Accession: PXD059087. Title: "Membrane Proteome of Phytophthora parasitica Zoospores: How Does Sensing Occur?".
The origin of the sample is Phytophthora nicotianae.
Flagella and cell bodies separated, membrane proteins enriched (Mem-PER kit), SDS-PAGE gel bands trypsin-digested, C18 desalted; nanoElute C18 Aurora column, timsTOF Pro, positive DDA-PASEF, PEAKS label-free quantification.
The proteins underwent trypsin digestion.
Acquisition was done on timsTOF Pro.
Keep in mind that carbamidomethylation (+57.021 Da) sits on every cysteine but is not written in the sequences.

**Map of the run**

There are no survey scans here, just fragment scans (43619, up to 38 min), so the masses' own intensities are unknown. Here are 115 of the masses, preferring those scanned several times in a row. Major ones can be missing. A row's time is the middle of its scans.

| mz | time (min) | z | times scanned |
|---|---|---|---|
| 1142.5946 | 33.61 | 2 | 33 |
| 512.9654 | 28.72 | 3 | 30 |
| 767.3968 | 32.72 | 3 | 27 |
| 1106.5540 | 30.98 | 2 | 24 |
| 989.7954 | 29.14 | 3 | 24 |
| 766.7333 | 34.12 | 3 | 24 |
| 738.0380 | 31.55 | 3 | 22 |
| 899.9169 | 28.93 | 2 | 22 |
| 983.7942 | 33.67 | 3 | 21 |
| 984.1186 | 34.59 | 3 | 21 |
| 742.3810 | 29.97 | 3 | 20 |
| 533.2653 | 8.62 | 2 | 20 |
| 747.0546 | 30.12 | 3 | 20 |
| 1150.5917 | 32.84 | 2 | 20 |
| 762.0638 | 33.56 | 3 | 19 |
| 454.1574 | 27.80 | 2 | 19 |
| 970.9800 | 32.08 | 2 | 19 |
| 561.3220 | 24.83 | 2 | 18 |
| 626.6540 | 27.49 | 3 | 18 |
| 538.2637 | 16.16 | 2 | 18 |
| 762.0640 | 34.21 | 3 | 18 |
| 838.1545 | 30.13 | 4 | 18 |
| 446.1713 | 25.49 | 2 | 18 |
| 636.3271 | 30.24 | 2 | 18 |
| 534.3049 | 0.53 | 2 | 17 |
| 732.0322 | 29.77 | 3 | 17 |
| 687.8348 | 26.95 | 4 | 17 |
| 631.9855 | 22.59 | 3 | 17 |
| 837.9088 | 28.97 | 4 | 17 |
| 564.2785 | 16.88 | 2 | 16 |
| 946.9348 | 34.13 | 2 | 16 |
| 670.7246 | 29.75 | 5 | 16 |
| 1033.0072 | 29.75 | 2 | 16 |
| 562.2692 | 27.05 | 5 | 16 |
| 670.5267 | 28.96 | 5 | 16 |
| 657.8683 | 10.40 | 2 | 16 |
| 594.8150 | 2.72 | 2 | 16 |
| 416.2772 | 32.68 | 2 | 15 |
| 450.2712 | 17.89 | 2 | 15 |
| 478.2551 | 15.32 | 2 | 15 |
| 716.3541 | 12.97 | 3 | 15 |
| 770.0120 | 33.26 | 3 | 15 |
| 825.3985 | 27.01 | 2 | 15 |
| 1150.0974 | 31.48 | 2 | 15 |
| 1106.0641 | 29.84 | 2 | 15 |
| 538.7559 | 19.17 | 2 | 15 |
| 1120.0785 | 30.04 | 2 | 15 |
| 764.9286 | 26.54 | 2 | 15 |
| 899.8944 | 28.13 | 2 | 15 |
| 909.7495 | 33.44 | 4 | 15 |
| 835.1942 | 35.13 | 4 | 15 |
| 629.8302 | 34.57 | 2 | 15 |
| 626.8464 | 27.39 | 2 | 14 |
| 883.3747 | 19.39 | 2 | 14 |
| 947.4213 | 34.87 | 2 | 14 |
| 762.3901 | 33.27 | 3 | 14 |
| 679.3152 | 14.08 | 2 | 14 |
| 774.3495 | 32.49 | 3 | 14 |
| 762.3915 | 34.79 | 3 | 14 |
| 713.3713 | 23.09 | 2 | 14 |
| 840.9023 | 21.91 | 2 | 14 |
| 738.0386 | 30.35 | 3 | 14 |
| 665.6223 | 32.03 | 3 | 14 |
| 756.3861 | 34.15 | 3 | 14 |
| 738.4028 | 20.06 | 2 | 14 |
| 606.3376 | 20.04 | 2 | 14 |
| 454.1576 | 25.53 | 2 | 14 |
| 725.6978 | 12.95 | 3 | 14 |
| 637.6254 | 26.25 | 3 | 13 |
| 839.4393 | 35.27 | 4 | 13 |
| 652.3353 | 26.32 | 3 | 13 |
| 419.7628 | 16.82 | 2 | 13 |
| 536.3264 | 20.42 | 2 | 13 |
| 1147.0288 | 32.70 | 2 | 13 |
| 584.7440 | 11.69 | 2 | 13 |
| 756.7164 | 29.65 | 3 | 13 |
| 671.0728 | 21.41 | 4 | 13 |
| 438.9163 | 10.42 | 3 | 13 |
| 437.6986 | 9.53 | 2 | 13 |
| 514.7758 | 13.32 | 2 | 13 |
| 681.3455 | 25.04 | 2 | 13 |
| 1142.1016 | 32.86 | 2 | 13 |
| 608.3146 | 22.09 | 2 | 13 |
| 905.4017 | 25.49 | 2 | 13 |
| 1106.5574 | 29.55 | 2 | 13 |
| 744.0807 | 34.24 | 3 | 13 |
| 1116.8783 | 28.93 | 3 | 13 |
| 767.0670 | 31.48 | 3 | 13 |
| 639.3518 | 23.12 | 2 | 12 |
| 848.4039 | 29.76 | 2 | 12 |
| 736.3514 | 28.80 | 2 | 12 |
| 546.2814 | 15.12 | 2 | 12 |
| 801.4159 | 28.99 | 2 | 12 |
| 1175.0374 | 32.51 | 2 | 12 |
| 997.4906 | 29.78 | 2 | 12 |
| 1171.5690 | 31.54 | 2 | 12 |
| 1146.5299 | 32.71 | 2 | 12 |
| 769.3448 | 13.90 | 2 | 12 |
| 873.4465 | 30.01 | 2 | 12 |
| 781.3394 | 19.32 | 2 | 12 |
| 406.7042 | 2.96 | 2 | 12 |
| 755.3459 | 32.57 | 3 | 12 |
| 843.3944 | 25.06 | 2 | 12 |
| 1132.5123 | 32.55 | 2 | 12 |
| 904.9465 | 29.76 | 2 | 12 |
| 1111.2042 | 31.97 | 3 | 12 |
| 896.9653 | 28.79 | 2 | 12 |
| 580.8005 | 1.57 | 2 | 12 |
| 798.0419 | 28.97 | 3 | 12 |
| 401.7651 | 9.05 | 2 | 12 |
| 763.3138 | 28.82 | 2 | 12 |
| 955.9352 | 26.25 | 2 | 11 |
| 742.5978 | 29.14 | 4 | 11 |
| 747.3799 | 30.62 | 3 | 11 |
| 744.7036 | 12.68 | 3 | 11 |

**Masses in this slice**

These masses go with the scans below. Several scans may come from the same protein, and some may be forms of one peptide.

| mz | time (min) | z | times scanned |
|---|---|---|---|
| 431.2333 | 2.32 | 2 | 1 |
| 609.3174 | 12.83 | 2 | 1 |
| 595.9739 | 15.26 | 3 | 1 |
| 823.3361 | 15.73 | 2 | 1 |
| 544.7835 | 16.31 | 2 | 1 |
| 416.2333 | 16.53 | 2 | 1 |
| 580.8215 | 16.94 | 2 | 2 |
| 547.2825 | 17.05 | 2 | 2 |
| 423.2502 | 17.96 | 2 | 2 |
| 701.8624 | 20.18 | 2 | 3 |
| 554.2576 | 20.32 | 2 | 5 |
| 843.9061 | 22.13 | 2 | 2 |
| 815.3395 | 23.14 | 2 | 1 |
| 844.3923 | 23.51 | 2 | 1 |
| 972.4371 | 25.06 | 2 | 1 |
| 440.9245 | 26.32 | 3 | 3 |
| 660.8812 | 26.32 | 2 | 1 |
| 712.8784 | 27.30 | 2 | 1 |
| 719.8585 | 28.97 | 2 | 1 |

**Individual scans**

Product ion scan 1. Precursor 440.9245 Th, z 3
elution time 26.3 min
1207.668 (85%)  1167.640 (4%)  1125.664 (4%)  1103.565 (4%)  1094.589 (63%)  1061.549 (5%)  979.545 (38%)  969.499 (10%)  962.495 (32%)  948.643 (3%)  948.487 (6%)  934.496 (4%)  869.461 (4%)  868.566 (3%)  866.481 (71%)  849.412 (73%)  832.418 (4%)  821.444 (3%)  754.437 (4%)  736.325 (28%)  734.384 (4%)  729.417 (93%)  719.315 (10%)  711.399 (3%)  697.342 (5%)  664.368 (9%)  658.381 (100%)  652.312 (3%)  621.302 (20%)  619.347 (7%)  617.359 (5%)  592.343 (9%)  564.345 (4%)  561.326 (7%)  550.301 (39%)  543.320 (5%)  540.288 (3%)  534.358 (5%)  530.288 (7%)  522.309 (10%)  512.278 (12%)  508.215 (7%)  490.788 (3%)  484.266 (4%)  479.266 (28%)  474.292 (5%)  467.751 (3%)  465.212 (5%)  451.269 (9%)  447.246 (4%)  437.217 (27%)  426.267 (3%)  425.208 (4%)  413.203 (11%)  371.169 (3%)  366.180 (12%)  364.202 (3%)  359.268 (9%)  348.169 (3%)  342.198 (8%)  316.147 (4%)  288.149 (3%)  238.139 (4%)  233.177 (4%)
Interpreted peaks: {"y3": 359.268, "y4": 474.292, "y5": 561.326, "y6": 658.381, "y7": 729.417, "y8": 866.481, "y9": 979.545, "y10": 1094.589, "y11": 1207.668, "b3": 342.198, "b5": 592.343, "b9": 962.495, "y5-H2O": 543.320, "y7-H2O": 711.399, "a9": 934.496, "internal DLH": 366.180, "internal PSDI": 413.203, "internal DLHA": 437.217, "internal IDLH": 479.266}
Sequence: IIDLHAPSDIVK [99%]

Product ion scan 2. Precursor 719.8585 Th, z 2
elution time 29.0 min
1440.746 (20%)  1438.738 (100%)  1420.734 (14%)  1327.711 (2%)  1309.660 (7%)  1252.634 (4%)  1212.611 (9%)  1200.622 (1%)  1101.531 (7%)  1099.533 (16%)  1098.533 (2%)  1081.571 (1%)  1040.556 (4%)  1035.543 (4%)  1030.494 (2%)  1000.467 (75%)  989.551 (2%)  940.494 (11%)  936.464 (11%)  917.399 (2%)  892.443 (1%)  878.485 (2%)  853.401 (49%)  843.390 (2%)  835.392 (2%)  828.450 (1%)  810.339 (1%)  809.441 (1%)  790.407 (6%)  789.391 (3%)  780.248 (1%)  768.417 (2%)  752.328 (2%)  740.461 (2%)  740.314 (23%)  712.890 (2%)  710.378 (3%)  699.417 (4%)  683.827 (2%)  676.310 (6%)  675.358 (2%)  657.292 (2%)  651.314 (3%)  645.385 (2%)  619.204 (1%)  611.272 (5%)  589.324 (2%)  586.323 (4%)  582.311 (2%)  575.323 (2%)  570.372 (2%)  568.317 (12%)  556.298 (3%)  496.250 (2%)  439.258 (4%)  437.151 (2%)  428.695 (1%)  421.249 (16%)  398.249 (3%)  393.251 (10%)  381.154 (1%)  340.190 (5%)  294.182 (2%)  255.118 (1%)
Interpreted peaks: {"y4": 496.250, "y5": 611.272, "y6": 740.314, "y7": 853.401, "y8": 1000.467, "y9": 1099.533, "y10": 1212.611, "y11": 1309.660, "b3": 340.190, "b4": 439.258, "b5": 586.323, "b6": 699.417, "b7": 828.450, "y7-H2O": 835.392, "y8-CH4SO": 936.464, "y9-CH4SO": 1035.543, "b4-H2O": 421.249, "b5-H2O": 568.317}
Sequence: EPIVFIEDM[Oxidation]TTK [99%]

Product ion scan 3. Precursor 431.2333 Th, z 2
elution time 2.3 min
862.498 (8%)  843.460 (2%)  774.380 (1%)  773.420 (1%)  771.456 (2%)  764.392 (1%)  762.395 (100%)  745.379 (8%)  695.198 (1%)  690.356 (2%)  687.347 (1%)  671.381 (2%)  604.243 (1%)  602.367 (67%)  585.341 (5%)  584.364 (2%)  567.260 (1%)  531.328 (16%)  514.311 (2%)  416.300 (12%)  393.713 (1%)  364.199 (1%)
Interpreted peaks: {"y3": 416.300, "y4": 531.328, "y5": 602.367, "y6": 762.395, "b6": 687.347, "y5-NH3": 585.341, "y6-NH3": 745.379}
Sequence: VCADLKR [95%]

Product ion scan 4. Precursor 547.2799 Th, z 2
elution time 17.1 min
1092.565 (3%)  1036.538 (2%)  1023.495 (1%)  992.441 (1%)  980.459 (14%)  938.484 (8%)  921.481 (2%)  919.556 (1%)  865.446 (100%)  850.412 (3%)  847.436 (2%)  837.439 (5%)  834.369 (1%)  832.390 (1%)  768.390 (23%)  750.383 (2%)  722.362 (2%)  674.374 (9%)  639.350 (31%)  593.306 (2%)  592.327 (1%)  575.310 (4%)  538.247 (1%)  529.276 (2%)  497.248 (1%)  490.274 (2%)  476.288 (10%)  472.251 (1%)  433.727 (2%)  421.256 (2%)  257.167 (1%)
Interpreted peaks: {"y4": 476.288, "y5": 639.350, "y6": 768.390, "y7": 865.446, "y8": 980.459, "y6-H2O": 750.383, "y7-H2O": 847.436}
Sequence: IDPEYSTLR [99%]
Another precursor seems to contribute: GPTYVDAEIK, charge 2, m/z 546.78; its peaks: y5 575.310, y6 674.374, y7 837.439, y8 938.484

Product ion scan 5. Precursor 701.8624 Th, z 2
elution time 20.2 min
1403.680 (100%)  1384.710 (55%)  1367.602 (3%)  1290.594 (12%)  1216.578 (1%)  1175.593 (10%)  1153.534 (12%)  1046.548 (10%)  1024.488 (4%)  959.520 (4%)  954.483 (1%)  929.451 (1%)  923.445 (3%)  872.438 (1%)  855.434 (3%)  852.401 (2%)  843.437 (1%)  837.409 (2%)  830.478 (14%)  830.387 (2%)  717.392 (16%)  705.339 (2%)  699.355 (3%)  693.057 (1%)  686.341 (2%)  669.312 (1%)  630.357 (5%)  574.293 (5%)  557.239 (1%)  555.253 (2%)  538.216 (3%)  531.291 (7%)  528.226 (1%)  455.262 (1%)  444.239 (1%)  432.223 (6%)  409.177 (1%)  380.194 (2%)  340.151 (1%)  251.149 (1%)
Interpreted peaks: {"y3": 432.223, "y4": 531.291, "y5": 630.357, "y6": 717.392, "y7": 830.478, "y8": 959.520, "y9": 1046.548, "y10": 1175.593, "b6": 686.341, "b8": 872.438, "b3-NH3": 340.151, "b6-NH3": 669.312, "b9-NH3": 954.483}
Sequence: QVESELSVVQER [99%]

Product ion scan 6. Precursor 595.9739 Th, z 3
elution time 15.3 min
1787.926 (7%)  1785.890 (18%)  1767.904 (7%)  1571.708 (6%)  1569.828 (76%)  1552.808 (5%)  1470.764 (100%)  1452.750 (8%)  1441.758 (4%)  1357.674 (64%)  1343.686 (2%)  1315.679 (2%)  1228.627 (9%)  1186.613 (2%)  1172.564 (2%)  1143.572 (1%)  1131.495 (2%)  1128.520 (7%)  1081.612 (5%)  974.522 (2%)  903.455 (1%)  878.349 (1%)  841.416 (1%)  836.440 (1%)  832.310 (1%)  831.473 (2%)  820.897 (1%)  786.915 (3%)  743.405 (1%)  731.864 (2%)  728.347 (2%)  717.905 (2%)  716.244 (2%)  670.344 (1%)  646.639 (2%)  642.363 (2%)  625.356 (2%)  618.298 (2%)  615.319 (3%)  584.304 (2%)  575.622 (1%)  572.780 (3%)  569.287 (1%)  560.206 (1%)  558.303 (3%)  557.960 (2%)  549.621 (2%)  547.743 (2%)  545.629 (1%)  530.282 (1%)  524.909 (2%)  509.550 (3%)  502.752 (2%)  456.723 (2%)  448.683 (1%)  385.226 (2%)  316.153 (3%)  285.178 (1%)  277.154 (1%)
Interpreted peaks: {"y3": 385.226, "y6": 642.363, "y7": 743.405, "y11": 1228.627, "y12": 1357.674, "y13": 1470.764, "y14": 1569.828, "b3": 316.153, "b10 2+": 572.780, "y8-NH3": 841.416, "y12-H2O 2+": 670.344, "y13-H2O": 1452.750, "y14-NH3": 1552.808}
Sequence: DTVLEVRDDTTGVTHK [90%]

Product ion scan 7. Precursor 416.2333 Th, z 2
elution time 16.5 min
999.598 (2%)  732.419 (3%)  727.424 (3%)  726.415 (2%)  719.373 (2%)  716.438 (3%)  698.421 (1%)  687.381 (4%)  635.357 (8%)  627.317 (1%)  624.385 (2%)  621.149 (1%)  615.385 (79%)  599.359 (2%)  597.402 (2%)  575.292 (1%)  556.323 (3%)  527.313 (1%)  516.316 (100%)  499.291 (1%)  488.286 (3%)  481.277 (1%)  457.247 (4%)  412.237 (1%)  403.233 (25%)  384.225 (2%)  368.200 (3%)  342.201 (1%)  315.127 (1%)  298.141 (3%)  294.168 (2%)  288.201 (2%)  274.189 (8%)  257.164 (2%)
Compared with scan 6, the neutral mass is about 954.45 Da lighter. Shifted by that mass: scan 6's y12 to 403.233 (y3 here), y13 to 516.316 (y4 here), y14 to 615.385 (y5 here).
Interpreted peaks: {"y2": 274.189, "y3": 403.233, "y4": 516.316, "y5": 615.385, "y6": 716.438, "y2-NH3": 257.164, "y4-NH3": 499.291, "y6-H2O": 698.421, "b3-H2O": 298.141}
Sequence: DTVLEVR [99%]

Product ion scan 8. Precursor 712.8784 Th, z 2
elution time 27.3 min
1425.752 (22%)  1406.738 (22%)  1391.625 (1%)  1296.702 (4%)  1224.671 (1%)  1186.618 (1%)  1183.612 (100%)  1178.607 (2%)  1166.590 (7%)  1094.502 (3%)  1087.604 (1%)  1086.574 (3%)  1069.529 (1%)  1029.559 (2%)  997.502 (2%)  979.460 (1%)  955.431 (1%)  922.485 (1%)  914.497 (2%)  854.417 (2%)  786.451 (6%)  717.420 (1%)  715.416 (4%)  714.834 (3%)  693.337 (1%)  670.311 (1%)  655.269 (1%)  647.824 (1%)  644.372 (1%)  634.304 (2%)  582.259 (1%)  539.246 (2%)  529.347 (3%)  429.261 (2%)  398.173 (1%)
Interpreted peaks: {"y4": 529.347, "y5": 644.372, "y6": 715.416, "y7": 786.451, "y10": 1086.574, "y11": 1183.612, "y12": 1296.702, "y10-NH3": 1069.529, "y11-NH3": 1166.590, "b7-NH3": 693.337}
Sequence: QLPGNEAADLLQR [99%]

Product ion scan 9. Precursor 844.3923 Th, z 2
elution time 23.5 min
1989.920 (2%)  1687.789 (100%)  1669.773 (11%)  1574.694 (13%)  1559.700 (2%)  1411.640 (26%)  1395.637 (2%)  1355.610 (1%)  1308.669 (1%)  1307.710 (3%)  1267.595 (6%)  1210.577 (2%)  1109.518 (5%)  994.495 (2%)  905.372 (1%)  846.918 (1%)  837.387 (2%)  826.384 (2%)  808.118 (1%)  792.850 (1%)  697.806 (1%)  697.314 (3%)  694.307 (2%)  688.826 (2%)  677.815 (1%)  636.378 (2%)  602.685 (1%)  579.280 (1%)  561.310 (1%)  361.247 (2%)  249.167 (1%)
Interpreted peaks: {"y3": 361.247, "y5": 636.378, "y8": 994.495, "y9": 1109.518, "y10": 1210.577, "y11": 1267.595, "y12 2+": 677.815, "y13": 1411.640, "y14": 1574.694, "b6": 579.280, "b7": 694.307, "y13-H2O 2+": 697.314, "y13-NH3 2+": 697.806, "b9-H2O": 905.372, "parent": 1687.789}
Sequence: IYGSGTDNN[Deamidated]EQFTLK [50%] / IYGSGTDN[Deamidated]NEQFTLK [40%]
Too few site-determining ions to place the modification firmly.

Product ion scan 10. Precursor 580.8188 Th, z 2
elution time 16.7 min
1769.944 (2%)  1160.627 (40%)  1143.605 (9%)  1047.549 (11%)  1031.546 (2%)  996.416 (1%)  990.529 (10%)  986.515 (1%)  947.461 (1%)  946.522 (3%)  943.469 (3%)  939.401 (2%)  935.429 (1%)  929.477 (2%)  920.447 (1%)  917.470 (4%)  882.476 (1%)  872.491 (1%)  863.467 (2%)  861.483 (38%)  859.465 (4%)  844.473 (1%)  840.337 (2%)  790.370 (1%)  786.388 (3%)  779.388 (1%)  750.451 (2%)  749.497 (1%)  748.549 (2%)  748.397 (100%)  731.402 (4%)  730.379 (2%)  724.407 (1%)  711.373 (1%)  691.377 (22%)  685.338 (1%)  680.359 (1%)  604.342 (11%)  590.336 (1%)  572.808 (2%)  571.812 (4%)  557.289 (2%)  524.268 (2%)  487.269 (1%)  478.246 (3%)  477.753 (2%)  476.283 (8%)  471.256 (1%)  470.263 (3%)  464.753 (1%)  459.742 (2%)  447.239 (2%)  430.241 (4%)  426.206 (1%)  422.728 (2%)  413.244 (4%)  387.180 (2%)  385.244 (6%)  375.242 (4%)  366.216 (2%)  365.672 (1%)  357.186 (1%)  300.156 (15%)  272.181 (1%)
Interpreted peaks: {"y3": 375.242, "y4": 476.283, "y5": 604.342, "y6": 691.377, "y7": 748.397, "y8": 861.483, "y9": 990.529, "y10": 1047.549, "y10 2+": 524.268, "b3": 300.156, "b4": 413.244, "b5": 470.263, "b6": 557.289, "b8": 786.388, "b10": 986.515, "y7-H2O": 730.379, "y8-NH3 2+": 422.728, "a4": 385.244, "parent-H2O 2+": 571.812, "parent": 1160.627}
Sequence: LGEIGSQTSLR [99%]

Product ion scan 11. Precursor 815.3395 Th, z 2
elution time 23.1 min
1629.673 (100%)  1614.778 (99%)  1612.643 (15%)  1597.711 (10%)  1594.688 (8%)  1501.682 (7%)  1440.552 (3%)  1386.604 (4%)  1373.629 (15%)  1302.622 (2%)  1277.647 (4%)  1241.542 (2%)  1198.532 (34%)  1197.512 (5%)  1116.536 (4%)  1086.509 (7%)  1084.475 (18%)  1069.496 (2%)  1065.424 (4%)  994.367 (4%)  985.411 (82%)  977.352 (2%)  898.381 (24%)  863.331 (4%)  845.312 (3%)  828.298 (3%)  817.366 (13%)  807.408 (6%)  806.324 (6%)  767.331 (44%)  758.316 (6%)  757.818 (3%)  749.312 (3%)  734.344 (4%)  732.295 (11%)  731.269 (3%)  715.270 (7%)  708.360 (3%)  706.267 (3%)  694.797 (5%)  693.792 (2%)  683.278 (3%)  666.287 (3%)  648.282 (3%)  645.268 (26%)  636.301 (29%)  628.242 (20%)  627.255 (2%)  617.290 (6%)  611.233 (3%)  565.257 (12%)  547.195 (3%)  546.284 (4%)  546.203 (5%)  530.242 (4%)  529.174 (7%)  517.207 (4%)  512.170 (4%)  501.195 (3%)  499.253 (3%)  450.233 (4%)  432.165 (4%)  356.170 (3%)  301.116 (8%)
Interpreted peaks: {"y4": 450.233, "y5": 565.257, "y6": 636.301, "y7": 767.331, "y8": 898.381, "y9": 985.411, "y10": 1084.475, "y11": 1198.532, "y13": 1386.604, "y13 2+": 693.792, "y14 2+": 757.818, "b3": 301.116, "b5": 546.203, "b6": 645.268, "b7": 732.295, "b8": 863.331, "b9": 994.367, "b10": 1065.424, "y7-H2O": 749.312, "b5-NH3": 529.174, "b6-H2O": 627.255, "b6-NH3": 628.242, "b7-NH3": 715.270, "b8-H2O": 845.312, "b9-NH3": 977.352, "parent-H2O 2+": 806.324, "parent": 1629.673}
Sequence: DQGMNVSMMADSTSR [99%]

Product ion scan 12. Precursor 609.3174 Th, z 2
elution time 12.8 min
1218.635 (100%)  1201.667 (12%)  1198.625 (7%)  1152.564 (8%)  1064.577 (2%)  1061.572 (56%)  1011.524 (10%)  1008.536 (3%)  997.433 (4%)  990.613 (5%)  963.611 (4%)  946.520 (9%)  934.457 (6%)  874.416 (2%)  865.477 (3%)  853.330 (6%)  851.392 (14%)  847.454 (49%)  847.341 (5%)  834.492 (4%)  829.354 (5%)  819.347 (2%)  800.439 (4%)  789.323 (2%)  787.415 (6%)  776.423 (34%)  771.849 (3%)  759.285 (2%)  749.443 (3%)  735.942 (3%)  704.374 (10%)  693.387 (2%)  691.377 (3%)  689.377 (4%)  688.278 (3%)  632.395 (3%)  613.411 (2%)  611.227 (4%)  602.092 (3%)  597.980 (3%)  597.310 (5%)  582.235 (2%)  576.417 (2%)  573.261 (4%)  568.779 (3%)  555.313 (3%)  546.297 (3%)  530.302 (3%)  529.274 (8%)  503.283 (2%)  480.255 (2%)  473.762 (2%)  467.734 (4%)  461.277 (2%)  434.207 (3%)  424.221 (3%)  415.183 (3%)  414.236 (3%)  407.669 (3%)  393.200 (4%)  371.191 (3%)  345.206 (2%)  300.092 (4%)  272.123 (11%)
Interpreted peaks: {"y4": 461.277, "y6": 689.377, "y7": 776.423, "y8": 847.454, "y9": 946.520, "y9 2+": 473.762, "b3": 272.123, "b4": 371.191, "b5-H2O": 424.221, "internal LN[Deamidated]AD": 415.183}
Sequence: GVDVASLN[Deamidated]ADKK [25%] / something unlisted [75%]

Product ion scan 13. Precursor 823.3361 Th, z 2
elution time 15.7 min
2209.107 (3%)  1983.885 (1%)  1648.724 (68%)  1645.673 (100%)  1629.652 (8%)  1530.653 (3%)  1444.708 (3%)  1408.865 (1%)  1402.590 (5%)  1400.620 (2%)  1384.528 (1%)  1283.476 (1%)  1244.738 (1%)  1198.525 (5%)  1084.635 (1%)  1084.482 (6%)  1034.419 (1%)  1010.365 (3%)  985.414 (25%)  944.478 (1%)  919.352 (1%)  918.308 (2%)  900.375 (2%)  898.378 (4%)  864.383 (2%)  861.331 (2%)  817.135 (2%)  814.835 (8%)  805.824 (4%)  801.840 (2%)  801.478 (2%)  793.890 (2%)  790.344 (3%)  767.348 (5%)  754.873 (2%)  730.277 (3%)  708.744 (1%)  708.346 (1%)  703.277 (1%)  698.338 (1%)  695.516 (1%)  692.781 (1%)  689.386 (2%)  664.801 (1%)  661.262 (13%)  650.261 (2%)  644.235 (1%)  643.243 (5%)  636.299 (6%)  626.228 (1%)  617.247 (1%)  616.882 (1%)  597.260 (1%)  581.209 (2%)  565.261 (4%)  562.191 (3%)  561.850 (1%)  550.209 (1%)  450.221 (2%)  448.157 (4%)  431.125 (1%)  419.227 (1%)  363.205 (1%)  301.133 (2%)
Relative to scan 11, the neutral mass is about 15.99 Da heavier. Recurring here: that scan's y5, y6, y7, y8, y9, y10 and y11. Moved by the same mass: scan 11's b5 to 562.191, b6 to 661.262, b9 to 1010.365, y13 to 1402.590.
Interpreted peaks: {"y3": 363.205, "y5": 565.261, "y6": 636.299, "y7": 767.348, "y8": 898.378, "y9": 985.414, "y10": 1084.482, "y11": 1198.525, "y13": 1402.590, "y14": 1530.653, "b4": 448.157, "b5": 562.191, "b6": 661.262, "b9": 1010.365, "b12": 1283.476, "b13": 1384.528, "y13-H2O 2+": 692.781, "b4-NH3": 431.125, "b6-H2O": 643.243, "b6-NH3": 644.235, "b7-H2O": 730.277, "b8-H2O": 861.331, "parent-NH3 2+": 814.835, "parent": 1645.673}
Sequence: DQGM[Oxidation]NVSMMADSTSR [99%]

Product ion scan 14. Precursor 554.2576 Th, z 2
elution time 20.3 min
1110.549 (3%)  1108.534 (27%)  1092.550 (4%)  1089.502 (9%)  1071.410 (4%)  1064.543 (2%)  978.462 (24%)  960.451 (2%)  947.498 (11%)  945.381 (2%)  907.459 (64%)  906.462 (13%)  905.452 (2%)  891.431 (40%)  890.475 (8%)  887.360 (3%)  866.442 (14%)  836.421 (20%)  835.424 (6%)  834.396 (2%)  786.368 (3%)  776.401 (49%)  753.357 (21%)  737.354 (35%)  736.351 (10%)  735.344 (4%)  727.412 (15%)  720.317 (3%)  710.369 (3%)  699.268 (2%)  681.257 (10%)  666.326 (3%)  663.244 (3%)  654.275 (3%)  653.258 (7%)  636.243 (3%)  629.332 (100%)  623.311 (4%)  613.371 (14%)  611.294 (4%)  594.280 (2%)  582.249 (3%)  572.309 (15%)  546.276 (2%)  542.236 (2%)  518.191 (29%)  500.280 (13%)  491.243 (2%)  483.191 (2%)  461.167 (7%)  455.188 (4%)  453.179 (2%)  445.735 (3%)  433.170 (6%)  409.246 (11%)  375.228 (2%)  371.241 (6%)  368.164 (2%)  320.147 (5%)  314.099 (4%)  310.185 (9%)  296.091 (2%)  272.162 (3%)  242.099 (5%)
Interpreted peaks: {"y3": 409.246, "y4": 572.309, "y5": 629.332, "y6": 776.401, "y7": 891.431, "y8": 978.462, "b6": 699.268, "y8-H2O": 960.451, "b3-H2O": 314.099, "b4-H2O": 461.167, "b5-H2O": 518.191, "b6-H2O": 681.257, "internal FGY": 368.164, "internal DFGY": 483.191}
Sequence: ESDFGYVYK [99%]

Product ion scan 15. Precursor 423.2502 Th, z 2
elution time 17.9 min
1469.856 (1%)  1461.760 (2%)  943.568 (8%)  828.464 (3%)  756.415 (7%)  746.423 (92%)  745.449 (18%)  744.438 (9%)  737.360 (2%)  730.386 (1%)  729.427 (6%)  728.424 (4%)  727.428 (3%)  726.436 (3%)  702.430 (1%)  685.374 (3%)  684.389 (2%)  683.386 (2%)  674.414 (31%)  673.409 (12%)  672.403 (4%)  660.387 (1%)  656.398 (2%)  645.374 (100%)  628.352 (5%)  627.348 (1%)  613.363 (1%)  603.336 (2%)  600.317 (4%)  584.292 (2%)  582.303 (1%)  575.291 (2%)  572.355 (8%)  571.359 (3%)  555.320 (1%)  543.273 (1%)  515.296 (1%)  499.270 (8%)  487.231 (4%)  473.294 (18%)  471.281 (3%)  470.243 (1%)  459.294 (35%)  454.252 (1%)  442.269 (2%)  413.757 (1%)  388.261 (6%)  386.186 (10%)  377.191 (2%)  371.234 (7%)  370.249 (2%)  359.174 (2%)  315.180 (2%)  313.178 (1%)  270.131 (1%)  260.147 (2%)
Interpreted peaks: {"y3": 388.261, "y4": 459.294, "y5": 645.374, "y6": 746.423, "y3-NH3": 371.234, "y4-NH3": 442.269, "y5-NH3": 628.352, "internal TWA": 359.174, "internal TWAQ": 487.231, "internal WAQI": 499.270}
Sequence: VTWAQIK [98%]

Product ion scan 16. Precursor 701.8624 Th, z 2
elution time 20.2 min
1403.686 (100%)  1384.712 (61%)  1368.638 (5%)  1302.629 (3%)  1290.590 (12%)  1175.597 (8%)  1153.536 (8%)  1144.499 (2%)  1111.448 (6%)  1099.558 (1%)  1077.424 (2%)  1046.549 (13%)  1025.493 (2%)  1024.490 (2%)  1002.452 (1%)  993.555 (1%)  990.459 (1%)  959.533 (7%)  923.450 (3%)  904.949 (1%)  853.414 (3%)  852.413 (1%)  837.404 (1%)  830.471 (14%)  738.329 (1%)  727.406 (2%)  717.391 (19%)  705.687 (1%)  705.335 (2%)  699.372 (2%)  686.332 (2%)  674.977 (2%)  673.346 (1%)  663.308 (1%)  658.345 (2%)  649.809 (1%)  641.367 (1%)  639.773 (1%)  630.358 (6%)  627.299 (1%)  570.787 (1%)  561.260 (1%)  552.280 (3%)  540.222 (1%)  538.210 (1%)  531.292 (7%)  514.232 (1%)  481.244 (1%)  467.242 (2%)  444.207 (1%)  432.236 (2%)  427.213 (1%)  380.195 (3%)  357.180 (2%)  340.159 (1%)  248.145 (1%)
Same precursor as scan 5 and at about the same time. Shared peaks include scan 5's b6, y4, y5, y6, y7, y8, y9 and y10.
Interpreted peaks: {"y4": 531.292, "y5": 630.358, "y6": 717.391, "y7": 830.471, "y8": 959.533, "y9": 1046.549, "y10": 1175.597, "b3": 357.180, "b4": 444.207, "b6": 686.332, "b10": 1099.558, "y6-H2O": 699.372, "a6": 658.345}
Sequence: QVESELSVVQER [99%]

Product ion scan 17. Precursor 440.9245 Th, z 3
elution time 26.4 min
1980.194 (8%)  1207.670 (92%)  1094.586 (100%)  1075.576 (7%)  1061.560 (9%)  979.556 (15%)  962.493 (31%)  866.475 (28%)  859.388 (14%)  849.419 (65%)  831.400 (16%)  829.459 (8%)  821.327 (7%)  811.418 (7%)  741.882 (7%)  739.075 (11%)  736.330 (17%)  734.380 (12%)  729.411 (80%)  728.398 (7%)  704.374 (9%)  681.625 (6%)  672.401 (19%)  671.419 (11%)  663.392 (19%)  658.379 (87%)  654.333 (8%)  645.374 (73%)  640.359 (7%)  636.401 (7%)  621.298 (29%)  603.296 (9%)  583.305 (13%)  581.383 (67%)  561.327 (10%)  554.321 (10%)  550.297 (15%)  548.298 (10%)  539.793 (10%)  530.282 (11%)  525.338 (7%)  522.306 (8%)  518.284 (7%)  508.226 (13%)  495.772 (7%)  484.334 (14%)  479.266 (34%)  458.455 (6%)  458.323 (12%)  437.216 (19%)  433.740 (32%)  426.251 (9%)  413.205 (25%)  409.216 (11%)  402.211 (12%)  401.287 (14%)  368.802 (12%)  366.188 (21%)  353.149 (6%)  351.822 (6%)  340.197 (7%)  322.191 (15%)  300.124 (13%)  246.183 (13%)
Same precursor as scan 1 and at about the same time. The peaks in common include that scan's b9, y5, y6, y7, y8, y9, y10 and y11.
Interpreted peaks: {"y2": 246.183, "y5": 561.327, "y6": 658.379, "y7": 729.411, "y8": 866.475, "y8 2+": 433.740, "y9": 979.556, "y10": 1094.586, "y11": 1207.670, "b6": 663.392, "b9": 962.493, "b10": 1075.576, "y6-H2O": 640.359, "b6-H2O": 645.374, "b8-H2O": 829.459, "internal PSDI": 413.205, "internal DLHA": 437.216}
Sequence: IIDLHAPSDIVK [99%]

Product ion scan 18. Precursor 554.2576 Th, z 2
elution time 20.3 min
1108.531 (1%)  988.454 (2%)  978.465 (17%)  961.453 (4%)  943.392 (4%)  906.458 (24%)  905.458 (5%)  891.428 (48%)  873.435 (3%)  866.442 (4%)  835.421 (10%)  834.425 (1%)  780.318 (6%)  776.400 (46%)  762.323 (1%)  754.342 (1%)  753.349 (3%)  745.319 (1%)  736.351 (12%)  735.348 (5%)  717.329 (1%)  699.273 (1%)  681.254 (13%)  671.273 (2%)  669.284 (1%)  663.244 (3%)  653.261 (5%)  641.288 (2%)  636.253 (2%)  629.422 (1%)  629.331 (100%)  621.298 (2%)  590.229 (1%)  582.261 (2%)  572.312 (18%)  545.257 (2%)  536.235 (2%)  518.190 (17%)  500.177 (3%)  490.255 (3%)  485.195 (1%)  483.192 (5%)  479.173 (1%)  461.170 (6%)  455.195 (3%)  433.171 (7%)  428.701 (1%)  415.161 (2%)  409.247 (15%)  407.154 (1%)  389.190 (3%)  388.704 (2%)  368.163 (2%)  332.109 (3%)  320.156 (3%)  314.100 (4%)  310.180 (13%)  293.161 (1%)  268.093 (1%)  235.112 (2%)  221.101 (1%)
The same precursor as scan 14 and at about the same time. Recurring here: that scan's b6, y3, y4, y5, y6, y7 and y8.
Interpreted peaks: {"y2": 310.180, "y3": 409.247, "y4": 572.312, "y5": 629.331, "y6": 776.400, "y6 2+": 388.704, "y7": 891.428, "y8": 978.465, "b3": 332.109, "b4": 479.173, "b6": 699.273, "b3-H2O": 314.100, "b4-H2O": 461.170, "b5-H2O": 518.190, "b6-H2O": 681.254, "b7-H2O": 780.318, "b8-H2O": 943.392, "a6": 671.273, "parent-H2O 2+": 545.257, "internal FGY": 368.163, "internal DFGY": 483.192}
Sequence: ESDFGYVYK [99%]

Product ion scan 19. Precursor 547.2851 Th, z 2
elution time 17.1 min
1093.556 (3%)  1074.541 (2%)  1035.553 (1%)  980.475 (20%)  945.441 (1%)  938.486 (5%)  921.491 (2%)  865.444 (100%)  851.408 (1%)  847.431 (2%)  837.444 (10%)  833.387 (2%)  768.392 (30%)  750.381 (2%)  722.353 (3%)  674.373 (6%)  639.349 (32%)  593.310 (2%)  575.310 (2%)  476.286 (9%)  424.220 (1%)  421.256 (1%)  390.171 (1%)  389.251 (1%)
The same precursor as scan 4 and at about the same time. Recurring here: that scan's y4, y5, y6, y7 and y8.
Interpreted peaks: {"y3": 389.251, "y4": 476.286, "y5": 639.349, "y6": 768.392, "y7": 865.444, "y8": 980.475, "y6-H2O": 750.381, "y7-H2O": 847.431, "y7-H2O 2+": 424.220, "parent": 1093.556, "internal PEY": 390.171}
Sequence: IDPEYSTLR [99%]
Another precursor seems to contribute: GPTYVDAEIK, charge 2, m/z 546.78; its peaks: y5 575.310, y6 674.373, y7 837.444, y8 938.486

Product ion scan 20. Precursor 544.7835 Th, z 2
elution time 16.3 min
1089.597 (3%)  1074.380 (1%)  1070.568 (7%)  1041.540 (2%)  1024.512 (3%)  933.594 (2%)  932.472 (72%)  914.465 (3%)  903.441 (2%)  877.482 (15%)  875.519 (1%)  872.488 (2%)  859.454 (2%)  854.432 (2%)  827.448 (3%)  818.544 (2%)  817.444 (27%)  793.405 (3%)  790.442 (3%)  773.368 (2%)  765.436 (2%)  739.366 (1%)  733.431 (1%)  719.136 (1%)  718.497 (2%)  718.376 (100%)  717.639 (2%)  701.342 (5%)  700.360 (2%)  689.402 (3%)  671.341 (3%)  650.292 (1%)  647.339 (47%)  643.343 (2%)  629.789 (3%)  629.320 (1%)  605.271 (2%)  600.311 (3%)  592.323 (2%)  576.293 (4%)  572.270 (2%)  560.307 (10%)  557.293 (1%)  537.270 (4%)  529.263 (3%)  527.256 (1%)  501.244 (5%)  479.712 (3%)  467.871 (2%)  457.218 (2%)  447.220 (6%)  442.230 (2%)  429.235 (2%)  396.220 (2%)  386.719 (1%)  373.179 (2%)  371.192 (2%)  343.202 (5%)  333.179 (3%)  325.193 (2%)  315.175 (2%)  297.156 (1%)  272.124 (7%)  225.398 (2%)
Interpreted peaks: {"y3": 333.179, "y4": 447.220, "y5": 560.307, "y6": 647.339, "y7": 718.376, "y8": 817.444, "y9": 932.472, "b3": 272.124, "b4": 371.192, "b5": 442.230, "b6": 529.263, "y6-H2O": 629.320, "y7-H2O": 700.360, "y7-NH3": 701.342, "y9-H2O": 914.465, "b8-NH3": 739.366}
Sequence: GVDVASLNADK [99%]

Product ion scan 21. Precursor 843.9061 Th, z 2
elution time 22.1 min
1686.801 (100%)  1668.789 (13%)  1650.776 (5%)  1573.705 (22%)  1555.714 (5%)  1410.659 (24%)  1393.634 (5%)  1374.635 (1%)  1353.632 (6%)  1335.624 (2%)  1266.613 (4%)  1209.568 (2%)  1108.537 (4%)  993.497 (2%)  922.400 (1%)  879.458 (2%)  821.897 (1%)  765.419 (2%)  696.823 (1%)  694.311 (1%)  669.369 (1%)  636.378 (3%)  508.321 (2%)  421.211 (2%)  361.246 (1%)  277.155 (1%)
Interpreted peaks: {"y3": 361.246, "y4": 508.321, "y5": 636.378, "y6": 765.419, "y7": 879.458, "y8": 993.497, "y9": 1108.537, "y10": 1209.568, "y11": 1266.613, "y12": 1353.632, "y13": 1410.659, "y14": 1573.705, "b2": 277.155, "b4": 421.211, "b7": 694.311, "b9": 922.400, "y12-H2O": 1335.624, "y13-NH3": 1393.634, "y13-H2O 2+": 696.823, "y14-H2O": 1555.714, "parent": 1686.801}
Sequence: IYGSGTDNNEQFTLK [99%]

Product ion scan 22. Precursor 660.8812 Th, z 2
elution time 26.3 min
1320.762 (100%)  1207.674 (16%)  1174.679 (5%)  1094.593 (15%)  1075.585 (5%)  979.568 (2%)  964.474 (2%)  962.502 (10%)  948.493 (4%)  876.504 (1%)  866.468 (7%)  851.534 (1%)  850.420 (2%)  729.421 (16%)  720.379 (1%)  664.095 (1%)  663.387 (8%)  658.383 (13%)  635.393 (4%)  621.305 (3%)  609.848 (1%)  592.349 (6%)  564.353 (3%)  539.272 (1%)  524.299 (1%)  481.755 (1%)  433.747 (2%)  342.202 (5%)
The same neutral mass as scan 1, in a different charge state and at about the same time. Shared peaks include scan 1's b3, b5, b9, y6, y7, y10 and y11.
Interpreted peaks: {"y6": 658.383, "y7": 729.421, "y8 2+": 433.747, "y9": 979.568, "y10": 1094.593, "y11": 1207.674, "b3": 342.202, "b5": 592.349, "b6": 663.387, "b9": 962.502, "b9 2+": 481.755, "b10": 1075.585, "a5": 564.353, "a6": 635.393, "parent": 1320.762}
Sequence: IIDLHAPSDIVK [99%]

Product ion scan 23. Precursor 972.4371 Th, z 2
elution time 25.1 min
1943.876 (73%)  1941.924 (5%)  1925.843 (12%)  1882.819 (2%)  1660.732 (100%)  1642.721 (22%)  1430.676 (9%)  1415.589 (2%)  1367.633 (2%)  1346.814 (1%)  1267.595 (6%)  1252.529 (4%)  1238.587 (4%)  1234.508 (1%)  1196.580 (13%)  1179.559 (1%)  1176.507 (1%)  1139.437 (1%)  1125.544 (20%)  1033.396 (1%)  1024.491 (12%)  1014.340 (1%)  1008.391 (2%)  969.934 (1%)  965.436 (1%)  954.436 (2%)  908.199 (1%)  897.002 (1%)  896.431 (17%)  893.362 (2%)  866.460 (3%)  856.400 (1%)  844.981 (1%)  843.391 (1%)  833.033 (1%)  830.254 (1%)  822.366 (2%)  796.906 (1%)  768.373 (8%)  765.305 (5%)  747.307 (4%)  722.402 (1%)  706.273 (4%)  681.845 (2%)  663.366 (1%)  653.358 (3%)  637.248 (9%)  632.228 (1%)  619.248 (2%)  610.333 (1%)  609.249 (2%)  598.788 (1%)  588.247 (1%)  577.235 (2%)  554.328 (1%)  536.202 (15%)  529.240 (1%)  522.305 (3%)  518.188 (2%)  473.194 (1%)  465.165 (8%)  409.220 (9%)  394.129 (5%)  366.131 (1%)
Interpreted peaks: {"y6": 722.402, "y8": 866.460, "y12": 1238.587, "y13": 1367.633, "y16 2+": 856.400, "b5": 577.235, "b6": 706.273}
Sequence: MTTNEEGDAEGSLGEIYK [75%] / something unlisted [25%]

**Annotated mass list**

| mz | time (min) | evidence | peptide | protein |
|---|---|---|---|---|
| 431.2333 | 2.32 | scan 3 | VCADLKR | 40S ribosomal protein S20 (W2I6S0) |
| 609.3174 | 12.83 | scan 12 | GVDVASLN[Deamidated]ADKK (only a guess) | H(+)-transporting two-sector ATPase (W2I7V0), if the peptide is right |
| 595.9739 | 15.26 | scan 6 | DTVLEVRDDTTGVTHK | H(+)-transporting two-sector ATPase (W2I7V0) |
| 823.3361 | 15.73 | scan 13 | DQGM[Oxidation]NVSMMADSTSR | H(+)-transporting two-sector ATPase (W2I7V0) |
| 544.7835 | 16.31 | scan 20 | GVDVASLNADK | H(+)-transporting two-sector ATPase (W2I7V0) |
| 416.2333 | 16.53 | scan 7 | DTVLEVR | H(+)-transporting two-sector ATPase (W2I7V0) |
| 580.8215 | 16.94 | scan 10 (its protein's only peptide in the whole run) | LGEIGSQTSLR | RuvB-like helicase (W2MWA2) (rests on one peptide) |
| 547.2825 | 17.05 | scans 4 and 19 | IDPEYSTLR | H(+)-transporting two-sector ATPase (W2I7V0) |
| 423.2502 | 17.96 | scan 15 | VTWAQIK | H(+)-transporting two-sector ATPase (W2I7V0) |
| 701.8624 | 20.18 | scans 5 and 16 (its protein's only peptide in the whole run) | QVESELSVVQER | Uncharacterized protein (A0A0W8B606) (rests on one peptide) |
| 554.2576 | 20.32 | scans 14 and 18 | ESDFGYVYK | H(+)-transporting two-sector ATPase (W2I7V0) |
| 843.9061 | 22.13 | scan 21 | IYGSGTDNNEQFTLK | H(+)-transporting two-sector ATPase (W2I7V0) |
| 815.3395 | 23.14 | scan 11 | DQGMNVSMMADSTSR | H(+)-transporting two-sector ATPase (W2I7V0) |
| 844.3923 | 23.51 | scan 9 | IYGSGTDNN[Deamidated]EQFTLK (site uncertain) | H(+)-transporting two-sector ATPase (W2I7V0) |
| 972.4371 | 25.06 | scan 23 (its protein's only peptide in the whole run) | MTTNEEGDAEGSLGEIYK (uncertain) | Uncharacterized protein (A0A0W8D8M8), if the peptide is right (rests on one peptide) |
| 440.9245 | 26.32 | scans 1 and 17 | IIDLHAPSDIVK | 40S ribosomal protein S20 (W2I6S0) |
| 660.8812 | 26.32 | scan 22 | IIDLHAPSDIVK | 40S ribosomal protein S20 (W2I6S0) |
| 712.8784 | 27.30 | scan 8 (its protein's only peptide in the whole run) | QLPGNEAADLLQR | Dynein heavy chain 6 (A0A0W8CHB7) (rests on one peptide) |
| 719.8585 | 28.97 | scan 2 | EPIVFIEDM[Oxidation]TTK | Ubiquitin carboxyl-terminal hydrolase (W2LCX1) |

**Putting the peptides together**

- Scans 1, 3, 17 and 22: 2 peptides of 40S ribosomal protein S20 (L916_17056, W2I6S0). These scans cover residues 86-92 and 139-150 of its 171 residues.
- Scans 4, 6, 7, 9, 11, 13, 14, 15, 18, 19, 20 and 21: 8 peptides of H(+)-transporting two-sector ATPase (AM587_10013361, W2I7V0). These scans cover residues 11-19, 117-127, 175-205, 342-356, 471-479 and 567-573 of its 618 residues. Scan 12 may belong here too.